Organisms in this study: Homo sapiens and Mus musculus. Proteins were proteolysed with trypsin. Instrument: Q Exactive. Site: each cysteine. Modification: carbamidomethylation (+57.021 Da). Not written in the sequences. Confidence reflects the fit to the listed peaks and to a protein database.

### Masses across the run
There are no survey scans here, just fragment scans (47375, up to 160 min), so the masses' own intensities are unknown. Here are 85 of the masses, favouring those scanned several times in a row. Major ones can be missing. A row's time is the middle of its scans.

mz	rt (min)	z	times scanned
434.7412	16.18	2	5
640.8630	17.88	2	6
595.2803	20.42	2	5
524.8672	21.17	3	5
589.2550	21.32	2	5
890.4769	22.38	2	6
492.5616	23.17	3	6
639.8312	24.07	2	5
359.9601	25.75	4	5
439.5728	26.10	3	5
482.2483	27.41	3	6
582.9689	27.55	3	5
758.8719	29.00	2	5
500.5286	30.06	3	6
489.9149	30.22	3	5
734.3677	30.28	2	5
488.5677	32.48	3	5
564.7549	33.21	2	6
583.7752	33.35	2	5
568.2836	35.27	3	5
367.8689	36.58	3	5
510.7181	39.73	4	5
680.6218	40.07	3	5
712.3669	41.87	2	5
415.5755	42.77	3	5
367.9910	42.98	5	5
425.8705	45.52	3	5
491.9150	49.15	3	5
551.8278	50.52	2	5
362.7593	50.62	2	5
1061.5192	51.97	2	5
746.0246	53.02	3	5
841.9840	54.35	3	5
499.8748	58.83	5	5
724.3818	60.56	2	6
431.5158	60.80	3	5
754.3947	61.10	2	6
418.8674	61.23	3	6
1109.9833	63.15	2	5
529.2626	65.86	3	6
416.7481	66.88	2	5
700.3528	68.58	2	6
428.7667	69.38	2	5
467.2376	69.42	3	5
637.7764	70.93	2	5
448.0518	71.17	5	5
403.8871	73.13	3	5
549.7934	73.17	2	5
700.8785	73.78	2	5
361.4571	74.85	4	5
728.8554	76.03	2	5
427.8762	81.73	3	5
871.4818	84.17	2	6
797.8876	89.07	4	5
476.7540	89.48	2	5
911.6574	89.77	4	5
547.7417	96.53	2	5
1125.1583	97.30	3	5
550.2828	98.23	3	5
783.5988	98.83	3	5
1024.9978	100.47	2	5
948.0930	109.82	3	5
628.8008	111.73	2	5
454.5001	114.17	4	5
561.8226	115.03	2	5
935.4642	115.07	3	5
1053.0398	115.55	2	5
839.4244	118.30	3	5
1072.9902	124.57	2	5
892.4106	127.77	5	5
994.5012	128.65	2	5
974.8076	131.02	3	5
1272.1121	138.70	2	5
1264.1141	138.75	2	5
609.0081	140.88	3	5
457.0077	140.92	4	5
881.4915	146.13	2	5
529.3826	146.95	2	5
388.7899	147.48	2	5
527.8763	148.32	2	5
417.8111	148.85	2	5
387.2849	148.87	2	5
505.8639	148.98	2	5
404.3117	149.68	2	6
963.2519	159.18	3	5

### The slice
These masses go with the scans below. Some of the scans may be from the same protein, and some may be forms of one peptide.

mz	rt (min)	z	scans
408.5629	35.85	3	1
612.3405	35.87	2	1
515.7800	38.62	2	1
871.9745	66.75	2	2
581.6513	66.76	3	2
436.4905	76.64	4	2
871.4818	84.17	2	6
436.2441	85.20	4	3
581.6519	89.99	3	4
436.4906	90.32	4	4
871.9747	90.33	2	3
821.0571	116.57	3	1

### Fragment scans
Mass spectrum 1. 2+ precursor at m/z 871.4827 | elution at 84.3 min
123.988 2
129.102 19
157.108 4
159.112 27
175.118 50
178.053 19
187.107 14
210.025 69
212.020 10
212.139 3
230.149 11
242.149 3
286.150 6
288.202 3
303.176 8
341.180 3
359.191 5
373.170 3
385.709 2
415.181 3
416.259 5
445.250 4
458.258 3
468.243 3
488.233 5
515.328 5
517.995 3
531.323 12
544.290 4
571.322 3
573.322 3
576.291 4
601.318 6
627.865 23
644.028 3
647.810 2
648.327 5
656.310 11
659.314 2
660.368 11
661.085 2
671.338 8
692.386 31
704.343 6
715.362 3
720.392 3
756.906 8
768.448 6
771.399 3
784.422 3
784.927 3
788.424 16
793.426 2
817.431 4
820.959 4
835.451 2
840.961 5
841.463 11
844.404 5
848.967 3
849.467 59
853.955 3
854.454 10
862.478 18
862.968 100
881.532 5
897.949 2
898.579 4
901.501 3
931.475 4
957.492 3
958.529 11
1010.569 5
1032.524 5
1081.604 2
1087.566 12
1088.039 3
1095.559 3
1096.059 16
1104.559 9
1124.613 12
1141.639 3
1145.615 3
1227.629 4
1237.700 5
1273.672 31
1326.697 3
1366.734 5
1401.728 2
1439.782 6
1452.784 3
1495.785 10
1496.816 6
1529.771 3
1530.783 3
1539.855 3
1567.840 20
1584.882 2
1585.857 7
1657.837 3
Explained peaks: 175.118 y1+ +R, 303.176 y2+ +Q, 416.259 y3+ +I, 515.328 y4+ +V, 1141.639 y9+, 571.322 y9++, 627.865 y10++ +I, 692.386 y11++ +E, 756.906 y12++ +E, 820.959 y13++ +K, 230.149 b2+ +TK, 359.191 b3+ +E, 488.233 b4+ +E, 601.318 b5+ +I, 715.362 b6+ +N, 844.404 b7+ +E, 957.492 b8+ +L, 1227.629 b10+ +NR, 1326.697 b11+ +V, 1439.782 b12+ +I, 720.392 b12++, 1567.840 b13+ +Q, 784.422 b13++, 157.108 y1-H2O+, 286.150 y2-NH3+, 768.448 y6-NH3+, 881.532 y7-NH3+, 1010.569 y8-NH3+, 1124.613 y9-NH3+, 1237.700 y10-NH3+, 1366.734 y11-NH3+, 1495.785 y12-NH3+, 212.139 b2-H2O+, 341.180 b3-H2O+, 573.322 a5+, 862.478 parent-H2O++, 862.968 parent-NH3++, 242.149 int(IQ), 784.927 b13++ isotope
Top hit: TKEEINELNRVIQR (near certain)

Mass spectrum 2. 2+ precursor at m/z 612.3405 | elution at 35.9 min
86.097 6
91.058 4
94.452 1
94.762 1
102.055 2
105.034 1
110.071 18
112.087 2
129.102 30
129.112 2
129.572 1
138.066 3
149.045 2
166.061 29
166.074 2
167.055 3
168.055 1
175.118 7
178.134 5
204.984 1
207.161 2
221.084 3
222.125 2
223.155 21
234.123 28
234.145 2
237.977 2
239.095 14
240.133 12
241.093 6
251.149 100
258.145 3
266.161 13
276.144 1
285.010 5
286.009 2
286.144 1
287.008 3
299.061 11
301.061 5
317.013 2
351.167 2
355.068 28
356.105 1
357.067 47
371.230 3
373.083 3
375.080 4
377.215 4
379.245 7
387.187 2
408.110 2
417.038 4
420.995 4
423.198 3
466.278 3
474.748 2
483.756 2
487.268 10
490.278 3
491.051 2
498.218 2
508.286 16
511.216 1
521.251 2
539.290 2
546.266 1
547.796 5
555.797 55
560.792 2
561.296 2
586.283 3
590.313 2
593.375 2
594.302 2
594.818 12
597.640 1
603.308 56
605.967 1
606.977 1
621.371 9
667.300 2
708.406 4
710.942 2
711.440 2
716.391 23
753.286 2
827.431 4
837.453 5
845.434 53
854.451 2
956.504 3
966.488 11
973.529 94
Explained peaks: 175.118 y1+ +R, 377.215 y3+ +TT, 603.308 y5+ +PE, 716.391 y6+ +I, 845.434 y7+ +E, 973.529 y8+ +K, 487.268 y8++, 555.797 y9++ +H, 251.149 b2+ +LH, 379.245 b3+ +K, 508.286 b4+ +E, 621.371 b5+ +I, 586.283 y5-NH3+, 827.431 y7-H2O+, 956.504 y8-NH3+, 490.278 b4-H2O+, 223.155 a2+, 593.375 a5+, 240.133 int(KE-H2O), 258.145 int(KE), 266.161 int(HK), 371.230 int(KEI), 86.097 imm L/I, 102.055 imm E, 110.071 imm H, 112.087 imm R-NH3, 129.112 imm R
Top hit: LHKEIPETTR (near certain)
Source protein: U4/U6 small nuclear ribonucleoprotein Prp4 (PRPF4, O43172, Homo sapiens)

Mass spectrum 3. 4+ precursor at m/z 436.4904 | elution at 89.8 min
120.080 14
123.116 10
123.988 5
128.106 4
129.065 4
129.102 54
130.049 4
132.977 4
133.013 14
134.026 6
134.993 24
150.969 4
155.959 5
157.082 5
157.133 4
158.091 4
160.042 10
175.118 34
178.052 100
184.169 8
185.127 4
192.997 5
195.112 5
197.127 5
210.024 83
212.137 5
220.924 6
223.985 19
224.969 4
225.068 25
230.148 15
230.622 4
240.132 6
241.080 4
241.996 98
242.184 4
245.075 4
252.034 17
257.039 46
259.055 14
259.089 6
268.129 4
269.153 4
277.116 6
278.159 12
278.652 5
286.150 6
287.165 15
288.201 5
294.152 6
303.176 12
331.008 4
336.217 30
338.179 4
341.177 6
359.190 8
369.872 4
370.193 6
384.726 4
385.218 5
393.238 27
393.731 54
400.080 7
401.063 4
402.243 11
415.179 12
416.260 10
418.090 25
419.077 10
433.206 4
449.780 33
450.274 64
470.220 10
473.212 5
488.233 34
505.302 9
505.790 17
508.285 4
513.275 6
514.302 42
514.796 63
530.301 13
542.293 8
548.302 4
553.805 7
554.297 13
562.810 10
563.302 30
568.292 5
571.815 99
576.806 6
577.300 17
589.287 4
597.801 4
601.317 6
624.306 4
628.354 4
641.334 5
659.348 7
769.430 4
Compared with scan 1, this peptide measures about 0.98 Da heavier. Shared peaks include that scan's b2+, b3+, b4+, b5+, y1+, y2+ and y3+. Shifted by that mass, divided by the ion's charge: that scan's y9++ to 571.815, y10++ to 628.354.
Explained peaks: 175.118 y1+ +R, 303.176 y2+ +Q, 416.260 y3+ +I, 336.217 y5++ +RV, 393.731 y6++ +N(+0.98), 450.274 y7++ +L, 514.796 y8++ +E, 571.815 y9++ +N, 628.354 y10++ +I, 230.148 b2+ +TK, 359.190 b3+ +E, 488.233 b4+ +E, 601.317 b5+ +I, 158.091 y1-NH3+, 286.150 y2-NH3+, 769.430 y6-NH3+, 385.218 y6-NH3++, 505.790 y8-H2O++, 562.810 y9-H2O++, 563.302 y9-NH3++, 212.137 b2-H2O+, 341.177 b3-H2O+, 470.220 b4-H2O+
Top hit: TKEEINELN(+0.98)RVIQR (very likely) or TKEEIN(+0.98)ELNRVIQR (long shot)
Too few site-determining ions to place the modification firmly.

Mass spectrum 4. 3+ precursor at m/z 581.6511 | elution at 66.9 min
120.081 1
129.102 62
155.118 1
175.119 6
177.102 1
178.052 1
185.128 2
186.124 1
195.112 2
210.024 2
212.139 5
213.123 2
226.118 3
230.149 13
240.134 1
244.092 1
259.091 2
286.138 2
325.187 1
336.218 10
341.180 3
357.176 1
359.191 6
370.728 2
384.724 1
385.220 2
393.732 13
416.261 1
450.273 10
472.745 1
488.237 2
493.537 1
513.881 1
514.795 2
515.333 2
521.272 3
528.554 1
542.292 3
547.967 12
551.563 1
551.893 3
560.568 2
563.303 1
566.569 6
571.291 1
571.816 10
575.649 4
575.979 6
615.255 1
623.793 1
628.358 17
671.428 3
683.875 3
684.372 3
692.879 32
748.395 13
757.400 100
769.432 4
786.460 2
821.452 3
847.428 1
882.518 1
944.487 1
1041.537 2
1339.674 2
The same neutral mass as scan 3, in a different charge state, but 23 min earlier. Recurring here: scan 3's y1+, y3+, y5++, y6++, y7++, y8++, y9++ and y10++.
Explained peaks: 175.119 y1+ +R, 416.261 y3+ +IQ, 515.333 y4+ +V, 671.428 y5+ +R, 336.218 y5++, 786.460 y6+ +N(+0.98), 393.732 y6++, 450.273 y7++ +L, 514.795 y8++ +E, 571.816 y9++ +N, 628.358 y10++ +I, 692.879 y11++ +E, 757.400 y12++ +E, 821.452 y13++ +K, 547.967 y13+++, 230.149 b2+ +TK, 359.191 b3+ +E, 488.237 b4+ +E, 769.432 y6-NH3+, 385.220 y6-NH3++, 882.518 y7-NH3+, 563.303 y9-NH3++, 683.875 y11-H2O++, 684.372 y11-NH3++, 748.395 y12-H2O++, 212.139 b2-H2O+, 213.123 b2-NH3+, 341.180 b3-H2O+, 575.649 parent-H2O+++, 575.979 parent-NH3+++, 244.092 int(NE), 259.091 int(EE), 357.176 int(EIN)
Top hit: TKEEINELN(+0.98)RVIQR (near certain)

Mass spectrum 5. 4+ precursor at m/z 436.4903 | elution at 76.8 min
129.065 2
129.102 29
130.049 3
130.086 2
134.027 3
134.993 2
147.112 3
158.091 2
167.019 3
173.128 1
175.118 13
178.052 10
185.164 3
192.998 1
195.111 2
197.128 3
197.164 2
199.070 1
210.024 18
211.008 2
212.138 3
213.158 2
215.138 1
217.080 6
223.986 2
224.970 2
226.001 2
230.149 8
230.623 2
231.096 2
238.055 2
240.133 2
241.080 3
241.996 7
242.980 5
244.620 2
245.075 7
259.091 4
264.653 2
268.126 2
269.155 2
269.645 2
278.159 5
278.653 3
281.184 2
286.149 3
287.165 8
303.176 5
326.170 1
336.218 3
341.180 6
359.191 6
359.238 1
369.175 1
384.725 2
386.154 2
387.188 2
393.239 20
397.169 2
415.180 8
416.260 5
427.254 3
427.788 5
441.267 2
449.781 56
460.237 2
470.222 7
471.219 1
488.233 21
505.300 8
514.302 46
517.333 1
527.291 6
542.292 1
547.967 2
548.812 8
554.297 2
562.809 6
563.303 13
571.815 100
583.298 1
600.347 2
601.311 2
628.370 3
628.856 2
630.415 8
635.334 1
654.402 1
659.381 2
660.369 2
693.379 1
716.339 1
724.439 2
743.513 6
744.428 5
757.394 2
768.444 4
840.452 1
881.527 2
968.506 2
The same precursor as scan 3, but 13 min earlier. A modification may sit on another residue here, which would move the fragments between the two sites. Recurring here: scan 3's b3+, b4+, b5+, y1+, y2+, y3+, y5++ and y9++.
Explained peaks: 175.118 y1+ +R, 303.176 y2+ +Q, 416.260 y3+ +I, 336.218 y5++ +RV, 393.239 y6++ +N, 449.781 y7++ +L, 514.302 y8++ +E, 571.815 y9++ +N(+0.98), 757.394 y12++ +EEI, 547.967 y13+++ +K, 230.149 b2+ +TK, 359.191 b3+ +E, 488.233 b4+ +E, 244.620 b4++, 601.311 b5+ +I, 716.339 b6+ +N(+0.98), 158.091 y1-NH3+, 286.149 y2-NH3+, 654.402 y5-NH3+, 768.444 y6-NH3+, 384.725 y6-NH3++, 881.527 y7-NH3+, 441.267 y7-NH3++, 505.300 y8-H2O++, 562.809 y9-H2O++, 563.303 y9-NH3++, 212.138 b2-H2O+, 341.180 b3-H2O+, 470.222 b4-H2O+, 460.237 a4+, 185.164 int(VI-CO), 213.158 int(VI), 217.080 int(N(+0.98)E-CO), 231.096 int(EE-CO), 241.080 int(EE-H2O), 245.075 int(N(+0.98)E), 259.091 int(EE), 369.175 int(KEE-H2O), 387.188 int(KEE)
Top hit: TKEEIN(+0.98)ELNRVIQR (near certain)

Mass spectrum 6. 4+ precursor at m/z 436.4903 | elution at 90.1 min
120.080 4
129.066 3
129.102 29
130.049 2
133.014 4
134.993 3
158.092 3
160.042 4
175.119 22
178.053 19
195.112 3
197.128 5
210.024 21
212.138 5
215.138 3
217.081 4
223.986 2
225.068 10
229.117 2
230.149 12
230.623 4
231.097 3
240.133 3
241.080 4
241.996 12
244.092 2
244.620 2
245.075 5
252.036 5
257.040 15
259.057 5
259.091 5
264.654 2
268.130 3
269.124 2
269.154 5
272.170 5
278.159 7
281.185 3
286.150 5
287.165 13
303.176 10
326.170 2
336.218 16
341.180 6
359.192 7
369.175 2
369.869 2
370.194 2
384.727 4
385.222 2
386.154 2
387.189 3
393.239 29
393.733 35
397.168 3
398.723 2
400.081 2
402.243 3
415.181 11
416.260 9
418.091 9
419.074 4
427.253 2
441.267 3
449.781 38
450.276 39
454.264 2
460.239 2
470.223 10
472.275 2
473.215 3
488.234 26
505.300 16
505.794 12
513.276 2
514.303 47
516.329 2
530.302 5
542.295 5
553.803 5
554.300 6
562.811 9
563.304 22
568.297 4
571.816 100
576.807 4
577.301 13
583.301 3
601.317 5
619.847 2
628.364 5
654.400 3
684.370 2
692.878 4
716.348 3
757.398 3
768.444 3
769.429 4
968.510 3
Same precursor as scan 5, but 13 min later. Recurring here: scan 5's y2+, y3+, y5++, y6++, y7++, y8++, y9++ and y12++.
Explained peaks: 175.119 y1+ +R, 303.176 y2+ +Q, 416.260 y3+ +I, 336.218 y5++ +RV, 393.239 y6++ +N, 449.781 y7++ +L, 514.303 y8++ +E, 571.816 y9++ +N(+0.98), 692.878 y11++ +EI, 757.398 y12++ +E, 230.149 b2+ +TK, 359.192 b3+ +E, 488.234 b4+ +E, 244.620 b4++, 601.317 b5+ +I, 716.348 b6+ +N(+0.98), 158.092 y1-NH3+, 286.150 y2-NH3+, 654.400 y5-NH3+, 768.444 y6-NH3+, 384.727 y6-NH3++, 441.267 y7-NH3++, 505.300 y8-H2O++, 505.794 y8-NH3++, 562.811 y9-H2O++, 563.304 y9-NH3++, 619.847 y10-NH3++, 684.370 y11-NH3++, 212.138 b2-H2O+, 341.180 b3-H2O+, 470.223 b4-H2O+, 583.301 b5-H2O+, 460.239 a4+, 217.081 int(N(+0.98)E-CO), 229.117 int(IN(+0.98)), 231.097 int(EE-CO), 241.080 int(EE-H2O), 245.075 int(N(+0.98)E), 259.091 int(EE), 369.175 int(KEE-H2O), 387.189 int(KEE), 513.276 int(ELNR)
Top hit: TKEEIN(+0.98)ELNRVIQR (near certain)

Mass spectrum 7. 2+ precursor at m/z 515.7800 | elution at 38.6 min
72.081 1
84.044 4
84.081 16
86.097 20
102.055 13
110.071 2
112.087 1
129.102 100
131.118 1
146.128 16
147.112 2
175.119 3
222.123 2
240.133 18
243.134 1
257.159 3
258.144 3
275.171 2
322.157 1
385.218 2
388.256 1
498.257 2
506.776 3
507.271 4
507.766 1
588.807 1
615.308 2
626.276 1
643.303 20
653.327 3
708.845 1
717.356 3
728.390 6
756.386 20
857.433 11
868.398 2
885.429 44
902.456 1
Explained peaks: 147.112 y1+ +K, 275.171 y2+ +Q, 388.256 y3+ +L, 243.134 b2+ +EI, 643.303 b5+ +DRE, 322.157 b5++, 756.386 b6+ +L, 129.102 y1-H2O+, 257.159 y2-H2O+, 258.144 y2-NH3+, 626.276 b5-NH3+, 102.055 a1+, 615.308 a5+, 728.390 a6+, 506.776 parent-H2O++, 507.271 parent-NH3++, 385.218 int(IDR), 84.044 imm E-H2O, 84.081 imm K-NH3, 86.097 imm L/I, 112.087 imm R-NH3
Top hit: EIDRELQK (toss-up) or KQEQELQK (long shot)
The fragments do not clearly separate these candidates.

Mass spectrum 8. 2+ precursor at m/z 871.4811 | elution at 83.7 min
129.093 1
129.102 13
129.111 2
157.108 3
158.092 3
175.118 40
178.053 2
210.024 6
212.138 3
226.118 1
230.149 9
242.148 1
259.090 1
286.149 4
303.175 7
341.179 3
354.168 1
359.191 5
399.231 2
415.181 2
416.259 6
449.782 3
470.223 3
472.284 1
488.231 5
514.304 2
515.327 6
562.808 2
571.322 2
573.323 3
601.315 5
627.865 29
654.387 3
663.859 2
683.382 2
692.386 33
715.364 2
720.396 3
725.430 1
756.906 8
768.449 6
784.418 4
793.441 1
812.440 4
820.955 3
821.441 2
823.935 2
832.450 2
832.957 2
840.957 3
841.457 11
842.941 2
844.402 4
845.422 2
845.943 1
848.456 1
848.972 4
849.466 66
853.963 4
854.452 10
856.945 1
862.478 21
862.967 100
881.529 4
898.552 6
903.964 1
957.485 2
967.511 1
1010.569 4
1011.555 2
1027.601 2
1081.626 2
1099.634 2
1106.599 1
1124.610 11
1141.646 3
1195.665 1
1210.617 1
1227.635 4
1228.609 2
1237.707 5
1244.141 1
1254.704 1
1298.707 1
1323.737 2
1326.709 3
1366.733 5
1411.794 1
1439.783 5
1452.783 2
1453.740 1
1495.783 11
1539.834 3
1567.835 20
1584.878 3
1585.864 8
Same precursor as scan 1. The peaks in common include scan 1's y3+, y4+, y9+, y9++, y10++, y11++, y12++ and y13++.
Explained peaks: 175.118 y1+ +R, 303.175 y2+ +Q, 416.259 y3+ +I, 515.327 y4+ +V, 898.552 y7+ +LNR, 449.782 y7++, 1027.601 y8+ +E, 514.304 y8++, 1141.646 y9+ +N, 571.322 y9++, 1254.704 y10+ +I, 627.865 y10++, 692.386 y11++ +E, 756.906 y12++ +E, 820.955 y13++ +K, 230.149 b2+ +TK, 359.191 b3+ +E, 488.231 b4+ +E, 601.315 b5+ +I, 715.364 b6+ +N, 844.402 b7+ +E, 957.485 b8+ +L, 1227.635 b10+ +NR, 1326.709 b11+ +V, 663.859 b11++, 1439.783 b12+ +I, 720.396 b12++, 1567.835 b13+ +Q, 784.418 b13++, 157.108 y1-H2O+, 158.092 y1-NH3+, 286.149 y2-NH3+, 399.231 y3-NH3+, 768.449 y6-NH3+, 881.529 y7-NH3+, 1010.569 y8-NH3+, 1124.610 y9-NH3+, 562.808 y9-NH3++, 1237.707 y10-NH3+, 1366.733 y11-NH3+, 683.382 y11-H2O++, 1495.783 y12-NH3+, 812.440 y13-NH3++, 212.138 b2-H2O+, 341.179 b3-H2O+, 470.223 b4-H2O+, 1210.617 b10-NH3+, 573.323 a5+, 1298.707 a11+, 1411.794 a12+, 1539.834 a13+, 862.478 parent-H2O++, 862.967 parent-NH3++, 242.148 int(IQ), 259.090 int(EE), 129.111 imm R
Top hit: TKEEINELNRVIQR (near certain)

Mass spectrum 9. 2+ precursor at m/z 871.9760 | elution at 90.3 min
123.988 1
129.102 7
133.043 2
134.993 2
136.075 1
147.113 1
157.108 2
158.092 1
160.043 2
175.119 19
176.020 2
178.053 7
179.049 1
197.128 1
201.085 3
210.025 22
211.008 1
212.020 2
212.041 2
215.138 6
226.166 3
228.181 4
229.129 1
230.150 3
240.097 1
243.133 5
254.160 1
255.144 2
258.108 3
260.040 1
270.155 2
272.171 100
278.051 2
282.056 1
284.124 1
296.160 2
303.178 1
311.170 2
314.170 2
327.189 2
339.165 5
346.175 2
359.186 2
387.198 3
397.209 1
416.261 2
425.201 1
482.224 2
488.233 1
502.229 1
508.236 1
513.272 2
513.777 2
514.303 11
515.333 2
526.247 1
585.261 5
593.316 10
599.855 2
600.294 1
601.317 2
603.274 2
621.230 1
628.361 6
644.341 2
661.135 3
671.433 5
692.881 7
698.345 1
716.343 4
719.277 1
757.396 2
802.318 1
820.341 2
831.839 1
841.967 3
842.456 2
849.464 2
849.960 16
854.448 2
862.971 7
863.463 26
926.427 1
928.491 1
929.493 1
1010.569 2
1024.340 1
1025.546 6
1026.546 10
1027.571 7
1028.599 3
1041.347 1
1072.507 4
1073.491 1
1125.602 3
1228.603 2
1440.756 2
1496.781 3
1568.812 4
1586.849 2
Same neutral mass as scan 3, in a different charge state. A modification may sit on another residue here, which would move the fragments between the two sites. The peaks in common include scan 3's b2+, b3+, b4+, b5+, y1+, y2+, y3+ and y10++.
Explained peaks: 175.119 y1+ +R, 303.178 y2+ +Q, 416.261 y3+ +I, 515.333 y4+ +V, 671.433 y5+ +R, 514.303 y8++ +ELN, 628.361 y10++ +IN(+0.98), 692.881 y11++ +E, 757.396 y12++ +E, 230.150 b2+ +TK, 359.186 b3+ +E, 488.233 b4+ +E, 601.317 b5+ +I, 716.343 b6+ +N(+0.98), 1072.507 b9+ +ELN, 1228.603 b10+ +R, 1440.756 b12+ +VI, 1568.812 b13+ +Q, 157.108 y1-H2O+, 158.092 y1-NH3+, 1010.569 y8-NH3+, 1125.602 y9-NH3+, 1496.781 y12-NH3+, 698.345 b6-H2O+, 862.971 parent-H2O++, 863.463 parent-NH3++
Top hit: TKEEIN(+0.98)ELNRVIQR (near certain)

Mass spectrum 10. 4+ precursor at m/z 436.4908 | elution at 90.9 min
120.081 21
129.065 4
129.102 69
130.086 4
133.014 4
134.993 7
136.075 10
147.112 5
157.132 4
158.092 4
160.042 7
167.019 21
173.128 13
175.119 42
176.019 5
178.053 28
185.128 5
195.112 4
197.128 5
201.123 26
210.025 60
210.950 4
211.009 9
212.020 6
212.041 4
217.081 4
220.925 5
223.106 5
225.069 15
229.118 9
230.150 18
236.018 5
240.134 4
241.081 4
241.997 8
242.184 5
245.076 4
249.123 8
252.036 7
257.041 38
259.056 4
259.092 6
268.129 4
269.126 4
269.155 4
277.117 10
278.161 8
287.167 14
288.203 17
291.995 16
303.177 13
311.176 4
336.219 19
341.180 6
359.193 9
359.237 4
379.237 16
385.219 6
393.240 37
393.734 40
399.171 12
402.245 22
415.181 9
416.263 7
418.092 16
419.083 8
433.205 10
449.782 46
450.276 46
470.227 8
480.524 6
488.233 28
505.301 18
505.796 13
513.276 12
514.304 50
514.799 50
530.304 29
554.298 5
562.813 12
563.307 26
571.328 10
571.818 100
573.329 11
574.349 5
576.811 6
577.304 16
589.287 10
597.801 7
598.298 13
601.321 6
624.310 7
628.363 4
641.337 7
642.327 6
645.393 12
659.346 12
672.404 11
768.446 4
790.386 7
The same precursor as scan 3. A modification may sit on another residue here, which would move the fragments between the two sites. Shared peaks include that scan's b4+, b5+, y1+, y2+, y3+, y5++, y9++ and y10++.
Explained peaks: 175.119 y1+ +R, 303.177 y2+ +Q, 416.263 y3+ +I, 336.219 y5++ +RV, 393.240 y6++ +N, 449.782 y7++ +L, 514.304 y8++ +E, 571.818 y9++ +N(+0.98), 628.363 y10++ +I, 230.150 b2+ +TK, 359.193 b3+ +E, 488.233 b4+ +E, 601.321 b5+ +I, 158.092 y1-NH3+, 768.446 y6-NH3+, 505.301 y8-H2O++, 505.796 y8-NH3++, 562.813 y9-H2O++, 563.307 y9-NH3++, 341.180 b3-H2O+, 470.227 b4-H2O+, 513.276 int(ELNR)
Top hit: TKEEIN(+0.98)ELNRVIQR (likely) or TKEEINELN(+0.98)RVIQR (long shot)
Too few site-determining ions to place the modification firmly.

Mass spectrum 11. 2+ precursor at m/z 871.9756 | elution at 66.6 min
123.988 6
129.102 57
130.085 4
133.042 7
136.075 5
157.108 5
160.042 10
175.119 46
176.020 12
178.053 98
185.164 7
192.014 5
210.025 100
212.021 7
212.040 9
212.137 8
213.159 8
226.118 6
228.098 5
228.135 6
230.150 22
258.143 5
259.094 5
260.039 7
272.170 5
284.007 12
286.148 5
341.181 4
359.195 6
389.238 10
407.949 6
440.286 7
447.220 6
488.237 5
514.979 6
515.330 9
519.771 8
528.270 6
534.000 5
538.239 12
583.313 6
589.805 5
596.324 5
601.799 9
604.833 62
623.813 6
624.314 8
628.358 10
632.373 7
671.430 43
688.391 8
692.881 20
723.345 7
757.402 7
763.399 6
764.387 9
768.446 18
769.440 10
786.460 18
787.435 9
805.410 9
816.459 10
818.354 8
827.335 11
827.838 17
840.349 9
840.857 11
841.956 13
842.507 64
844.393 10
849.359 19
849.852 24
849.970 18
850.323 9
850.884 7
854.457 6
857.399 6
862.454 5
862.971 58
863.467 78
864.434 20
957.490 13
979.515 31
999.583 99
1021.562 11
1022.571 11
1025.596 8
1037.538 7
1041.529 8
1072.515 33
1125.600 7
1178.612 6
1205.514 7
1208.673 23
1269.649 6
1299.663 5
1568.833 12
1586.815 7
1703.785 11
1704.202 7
Same precursor as scan 9, but 24 min earlier. A modification may sit on another residue here, which would move the fragments between the two sites. Recurring here: that scan's b9+, b13+, y1+, y4+, y5+, y10++, y11++ and y12++.
Explained peaks: 175.119 y1+ +R, 515.330 y4+ +VIQ, 671.430 y5+ +R, 786.460 y6+ +N(+0.98), 628.358 y10++, 692.881 y11++ +E, 757.402 y12++ +E, 230.150 b2+ +TK, 359.195 b3+ +E, 488.237 b4+ +E, 844.393 b7+ +INE, 957.490 b8+ +L, 1072.515 b9+ +N(+0.98), 1568.833 b13+, 157.108 y1-H2O+, 286.148 y2-NH3+, 769.440 y6-NH3+, 1125.600 y9-NH3+, 212.137 b2-H2O+, 341.181 b3-H2O+, 583.313 b5-H2O+, 862.971 parent-H2O++, 863.467 parent-NH3++
Top hit: TKEEINELN(+0.98)RVIQR (near certain)

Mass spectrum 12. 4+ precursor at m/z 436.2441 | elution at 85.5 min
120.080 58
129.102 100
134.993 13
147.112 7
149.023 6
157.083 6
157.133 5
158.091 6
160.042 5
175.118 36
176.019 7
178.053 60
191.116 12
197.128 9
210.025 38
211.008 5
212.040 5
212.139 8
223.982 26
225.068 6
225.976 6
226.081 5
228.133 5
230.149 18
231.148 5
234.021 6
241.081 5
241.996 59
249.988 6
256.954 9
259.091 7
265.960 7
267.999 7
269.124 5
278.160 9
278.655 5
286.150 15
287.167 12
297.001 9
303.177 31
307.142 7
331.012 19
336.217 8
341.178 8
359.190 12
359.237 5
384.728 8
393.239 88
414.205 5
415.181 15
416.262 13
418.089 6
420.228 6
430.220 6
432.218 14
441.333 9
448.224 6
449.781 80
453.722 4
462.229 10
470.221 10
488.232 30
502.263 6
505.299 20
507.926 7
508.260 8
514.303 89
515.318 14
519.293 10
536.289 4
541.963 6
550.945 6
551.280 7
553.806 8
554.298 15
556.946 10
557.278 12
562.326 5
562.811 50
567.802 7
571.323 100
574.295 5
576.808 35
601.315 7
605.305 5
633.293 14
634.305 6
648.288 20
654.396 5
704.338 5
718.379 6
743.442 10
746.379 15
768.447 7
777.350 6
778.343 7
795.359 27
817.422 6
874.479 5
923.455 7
Same neutral mass as scan 8, at another charge, but 2 min later. Recurring here: scan 8's b4+, b5+, y1+, y2+, y3+, y7++, y8++ and y9++.
Explained peaks: 175.118 y1+ +R, 303.177 y2+ +Q, 416.262 y3+ +I, 336.217 y5++ +RV, 393.239 y6++ +N, 449.781 y7++ +L, 514.303 y8++ +E, 571.323 y9++ +N, 230.149 b2+ +TK, 359.190 b3+ +E, 488.232 b4+ +E, 601.315 b5+ +I, 158.091 y1-NH3+, 286.150 y2-NH3+, 654.396 y5-NH3+, 768.447 y6-NH3+, 384.728 y6-NH3++, 505.299 y8-H2O++, 562.811 y9-NH3++, 212.139 b2-H2O+, 341.178 b3-H2O+, 470.221 b4-H2O+, 605.305 b10-H2O++, 228.133 int(IN), 241.081 int(EE-H2O), 259.091 int(EE)
Top hit: TKEEINELNRVIQR (near certain)
Looks chimeric with: AFREEAIKFSEEQR, 4+, precursor 435.72. Ions: 432.218 y3+, 633.293 b5+, 648.288 y5+, 704.338 b6+, 795.359 y6+, 817.422 b7+, 923.455 y7+

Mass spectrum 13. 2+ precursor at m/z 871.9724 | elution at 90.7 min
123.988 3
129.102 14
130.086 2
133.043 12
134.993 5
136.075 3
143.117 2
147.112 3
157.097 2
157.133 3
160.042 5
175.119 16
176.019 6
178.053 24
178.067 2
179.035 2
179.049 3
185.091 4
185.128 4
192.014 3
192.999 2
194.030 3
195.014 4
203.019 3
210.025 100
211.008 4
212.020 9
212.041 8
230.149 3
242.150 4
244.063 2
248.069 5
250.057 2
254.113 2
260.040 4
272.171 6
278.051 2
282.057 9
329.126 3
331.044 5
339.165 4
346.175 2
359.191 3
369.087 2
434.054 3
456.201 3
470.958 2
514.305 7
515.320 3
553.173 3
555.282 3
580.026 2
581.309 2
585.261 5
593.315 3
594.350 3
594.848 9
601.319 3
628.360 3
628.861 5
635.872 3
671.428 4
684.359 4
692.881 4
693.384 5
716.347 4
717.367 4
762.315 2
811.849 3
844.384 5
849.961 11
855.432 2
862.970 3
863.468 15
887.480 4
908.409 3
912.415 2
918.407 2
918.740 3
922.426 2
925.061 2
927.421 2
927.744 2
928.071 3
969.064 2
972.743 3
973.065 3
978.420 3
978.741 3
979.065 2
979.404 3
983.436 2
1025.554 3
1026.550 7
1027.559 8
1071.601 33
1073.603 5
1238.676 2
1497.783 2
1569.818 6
The same neutral mass as scan 4, in a different charge state, but 24 min later. A modification may sit on another residue here, which would move the fragments between the two sites. Recurring here: that scan's b2+, b3+, y1+, y5+, y10++ and y11++.
Explained peaks: 175.119 y1+ +R, 671.428 y5+, 514.305 y8++ +ELN, 628.360 y10++ +IN(+0.98), 692.881 y11++ +E, 230.149 b2+ +TK, 359.191 b3+ +E, 601.319 b5+ +EI, 716.347 b6+ +N(+0.98), 1238.676 y10-NH3+, 684.359 y11-NH3++, 862.970 parent-H2O++, 863.468 parent-NH3++, 628.861 y10++ isotope, 693.384 y11++ isotope
Top hit: TKEEIN(+0.98)ELNRVIQR (likely)

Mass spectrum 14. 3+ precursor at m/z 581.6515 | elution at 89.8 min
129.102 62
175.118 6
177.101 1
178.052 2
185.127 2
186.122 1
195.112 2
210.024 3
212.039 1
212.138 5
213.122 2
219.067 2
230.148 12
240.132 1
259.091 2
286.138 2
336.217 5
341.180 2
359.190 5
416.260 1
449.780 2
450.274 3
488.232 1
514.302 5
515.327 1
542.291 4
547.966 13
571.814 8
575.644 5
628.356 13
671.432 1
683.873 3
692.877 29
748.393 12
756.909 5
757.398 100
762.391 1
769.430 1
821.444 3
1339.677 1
The same neutral mass as scan 3, at another charge and at about the same time. A modification may sit on another residue here, which would move the fragments between the two sites. Recurring here: that scan's b2+, b3+, b4+, y1+, y3+, y5++, y9++ and y10++.
Explained peaks: 175.118 y1+ +R, 416.260 y3+ +IQ, 515.327 y4+ +V, 671.432 y5+ +R, 336.217 y5++, 449.780 y7++ +LN, 514.302 y8++ +E, 571.814 y9++ +N(+0.98), 628.356 y10++ +I, 692.877 y11++ +E, 757.398 y12++ +E, 821.444 y13++ +K, 547.966 y13+++, 230.148 b2+ +TK, 359.190 b3+ +E, 488.232 b4+ +E, 683.873 y11-H2O++, 748.393 y12-H2O++, 212.138 b2-H2O+, 213.122 b2-NH3+, 341.180 b3-H2O+, 575.644 parent-H2O+++, 259.091 int(EE)
Top hit: TKEEIN(+0.98)ELNRVIQR (toss-up) or TKEEINELN(+0.98)RVIQR (toss-up)
Too few site-determining ions to place the modification firmly.

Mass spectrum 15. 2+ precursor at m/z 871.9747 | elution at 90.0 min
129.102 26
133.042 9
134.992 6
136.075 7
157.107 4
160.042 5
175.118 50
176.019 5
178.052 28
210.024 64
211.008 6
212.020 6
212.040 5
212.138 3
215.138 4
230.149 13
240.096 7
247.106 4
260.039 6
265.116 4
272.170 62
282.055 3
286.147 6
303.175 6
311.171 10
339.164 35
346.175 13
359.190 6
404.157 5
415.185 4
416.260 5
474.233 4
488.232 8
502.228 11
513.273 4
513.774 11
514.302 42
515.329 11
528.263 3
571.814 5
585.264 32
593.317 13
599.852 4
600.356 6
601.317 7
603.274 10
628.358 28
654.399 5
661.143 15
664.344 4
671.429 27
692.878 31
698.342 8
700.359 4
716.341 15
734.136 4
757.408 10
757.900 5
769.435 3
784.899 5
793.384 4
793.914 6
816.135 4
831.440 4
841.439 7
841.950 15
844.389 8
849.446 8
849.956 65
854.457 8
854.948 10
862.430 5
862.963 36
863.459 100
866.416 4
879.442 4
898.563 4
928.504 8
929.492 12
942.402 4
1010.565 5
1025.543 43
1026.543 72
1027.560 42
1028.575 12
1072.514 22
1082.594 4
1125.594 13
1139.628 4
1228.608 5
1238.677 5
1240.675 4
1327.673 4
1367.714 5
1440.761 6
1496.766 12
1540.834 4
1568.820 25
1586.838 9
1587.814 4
Same precursor as scan 11, but 23 min later. A modification may sit on another residue here, which would move the fragments between the two sites. The peaks in common include that scan's b4+, b9+, b13+, y1+, y4+, y5+, y10++ and y11++.
Explained peaks: 175.118 y1+ +R, 303.175 y2+ +Q, 416.260 y3+ +I, 515.329 y4+ +V, 671.429 y5+ +R, 898.563 y7+ +LN, 514.302 y8++ +E, 571.814 y9++ +N(+0.98), 628.358 y10++ +I, 692.878 y11++ +E, 230.149 b2+ +TK, 359.190 b3+ +E, 488.232 b4+ +E, 601.317 b5+ +I, 716.341 b6+ +N(+0.98), 1072.514 b9+ +ELN, 1228.608 b10+ +R, 1327.673 b11+ +V, 664.344 b11++, 1440.761 b12+ +I, 1568.820 b13+ +Q, 157.107 y1-H2O+, 286.147 y2-NH3+, 654.399 y5-NH3+, 1010.565 y8-NH3+, 1125.594 y9-NH3+, 1238.677 y10-NH3+, 1367.714 y11-NH3+, 1496.766 y12-NH3+, 212.138 b2-H2O+, 1540.834 a13+, 862.963 parent-H2O++, 863.459 parent-NH3++, 513.273 int(ELNR)
Top hit: TKEEIN(+0.98)ELNRVIQR (likely) or TKEEINELN(+0.98)RVIQR (long shot)
Too few site-determining ions to place the modification firmly.

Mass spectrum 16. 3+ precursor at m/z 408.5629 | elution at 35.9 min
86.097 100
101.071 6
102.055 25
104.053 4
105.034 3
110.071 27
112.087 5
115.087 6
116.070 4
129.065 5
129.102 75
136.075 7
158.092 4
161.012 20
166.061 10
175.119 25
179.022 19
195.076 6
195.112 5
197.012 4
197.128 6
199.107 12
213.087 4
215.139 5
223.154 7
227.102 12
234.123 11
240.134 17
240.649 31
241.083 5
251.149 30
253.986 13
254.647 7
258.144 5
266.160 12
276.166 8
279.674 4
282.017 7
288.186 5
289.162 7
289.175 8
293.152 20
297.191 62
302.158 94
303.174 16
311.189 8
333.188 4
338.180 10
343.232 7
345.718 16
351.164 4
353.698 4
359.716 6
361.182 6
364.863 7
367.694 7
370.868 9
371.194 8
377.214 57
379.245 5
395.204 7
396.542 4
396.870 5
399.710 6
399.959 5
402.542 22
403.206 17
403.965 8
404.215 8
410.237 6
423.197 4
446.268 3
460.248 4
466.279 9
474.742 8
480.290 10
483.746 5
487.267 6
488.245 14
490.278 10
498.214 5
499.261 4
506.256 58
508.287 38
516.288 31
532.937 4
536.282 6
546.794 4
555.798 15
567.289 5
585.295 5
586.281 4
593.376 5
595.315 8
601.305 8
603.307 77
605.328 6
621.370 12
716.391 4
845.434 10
Same neutral mass as scan 2, at another charge and at about the same time. Shared peaks include that scan's b5+, y1+, y3+, y5+, y6+, y7+, y8++ and y9++.
Explained peaks: 175.119 y1+ +R, 276.166 y2+ +T, 377.214 y3+ +T, 506.256 y4+ +E, 603.307 y5+ +P, 302.158 y5++, 716.391 y6+ +I, 845.434 y7+ +E, 487.267 y8++ +K, 555.798 y9++ +H, 370.868 y9+++, 251.149 b2+ +LH, 379.245 b3+ +K, 508.287 b4+ +E, 254.647 b4++, 621.370 b5+ +I, 311.189 b5++, 359.716 b6++ +P, 158.092 y1-NH3+, 488.245 y4-H2O+, 585.295 y5-H2O+, 586.281 y5-NH3+, 293.152 y5-H2O++, 546.794 y9-H2O++, 490.278 b4-H2O+, 223.154 a2+, 480.290 a4+, 593.376 a5+, 199.107 int(PE-CO), 227.102 int(PE), 240.134 int(KE-H2O), 258.144 int(KE), 266.160 int(HK), 395.204 int(HKE), 86.097 imm L/I, 102.055 imm E, 110.071 imm H, 112.087 imm R-NH3
Top hit: LHKEIPETTR (near certain)
Source protein: U4/U6 small nuclear ribonucleoprotein Prp4 (PRPF4, O43172, Homo sapiens)

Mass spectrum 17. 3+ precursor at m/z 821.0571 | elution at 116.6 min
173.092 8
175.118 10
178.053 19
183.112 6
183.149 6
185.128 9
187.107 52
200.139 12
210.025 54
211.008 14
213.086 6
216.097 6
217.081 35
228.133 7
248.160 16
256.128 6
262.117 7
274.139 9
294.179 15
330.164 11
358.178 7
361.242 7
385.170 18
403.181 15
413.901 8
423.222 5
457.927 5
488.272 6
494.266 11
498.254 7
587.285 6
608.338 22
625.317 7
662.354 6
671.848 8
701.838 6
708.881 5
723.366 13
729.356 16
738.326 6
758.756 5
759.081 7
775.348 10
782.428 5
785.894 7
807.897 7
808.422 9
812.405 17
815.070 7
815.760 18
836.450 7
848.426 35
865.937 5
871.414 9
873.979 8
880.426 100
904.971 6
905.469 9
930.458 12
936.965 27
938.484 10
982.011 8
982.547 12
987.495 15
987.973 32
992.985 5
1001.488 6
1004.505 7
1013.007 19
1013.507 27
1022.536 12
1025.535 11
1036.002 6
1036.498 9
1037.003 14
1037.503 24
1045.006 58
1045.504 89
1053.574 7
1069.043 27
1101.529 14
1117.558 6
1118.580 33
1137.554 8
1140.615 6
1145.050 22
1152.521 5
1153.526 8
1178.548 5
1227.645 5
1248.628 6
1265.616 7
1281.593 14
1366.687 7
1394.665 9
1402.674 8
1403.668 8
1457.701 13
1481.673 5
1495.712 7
Explained peaks: 175.118 y1+ +R, 808.422 y13++, 865.937 y14++ +D, 930.458 y15++ +E, 987.973 y16++ +D, 1037.503 y17++ +V, 1101.529 y19++ +GA, 1145.050 y20++ +S, 173.092 b2+ +TA, 815.070 parent-H2O+++
Top hit: TASGAVDEDALTLEELEEQ(+0.98)QRR (toss-up) or TASGAVDEDALTLEELEEQQ(+0.98)RR (toss-up)
Too few site-determining ions to place the modification firmly.
Source protein: Zinc finger CCHC domain-containing protein 8 (ZCCHC8, Q6NZY4, Homo sapiens), if the peptide is right

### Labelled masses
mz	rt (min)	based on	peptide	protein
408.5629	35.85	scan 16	LHKEIPETTR	PRPF4
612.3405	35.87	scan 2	LHKEIPETTR	PRPF4
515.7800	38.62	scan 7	EIDRELQK (uncertain)	-
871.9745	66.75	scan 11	TKEEINELN(+0.98)RVIQR	-
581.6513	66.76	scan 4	TKEEINELN(+0.98)RVIQR	-
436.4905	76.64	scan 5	TKEEIN(+0.98)ELNRVIQR	-
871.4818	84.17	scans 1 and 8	TKEEINELNRVIQR	-
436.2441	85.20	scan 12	TKEEINELNRVIQR	-
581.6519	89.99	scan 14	TKEEIN(+0.98)ELNRVIQR (site uncertain)	-
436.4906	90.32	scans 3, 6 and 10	TKEEIN(+0.98)ELNRVIQR	-
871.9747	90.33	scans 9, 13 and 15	TKEEIN(+0.98)ELNRVIQR	-
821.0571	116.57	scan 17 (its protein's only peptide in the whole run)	TASGAVDEDALTLEELEEQ(+0.98)QRR (only a guess)	ZCCHC8, if the peptide is right (rests on one peptide)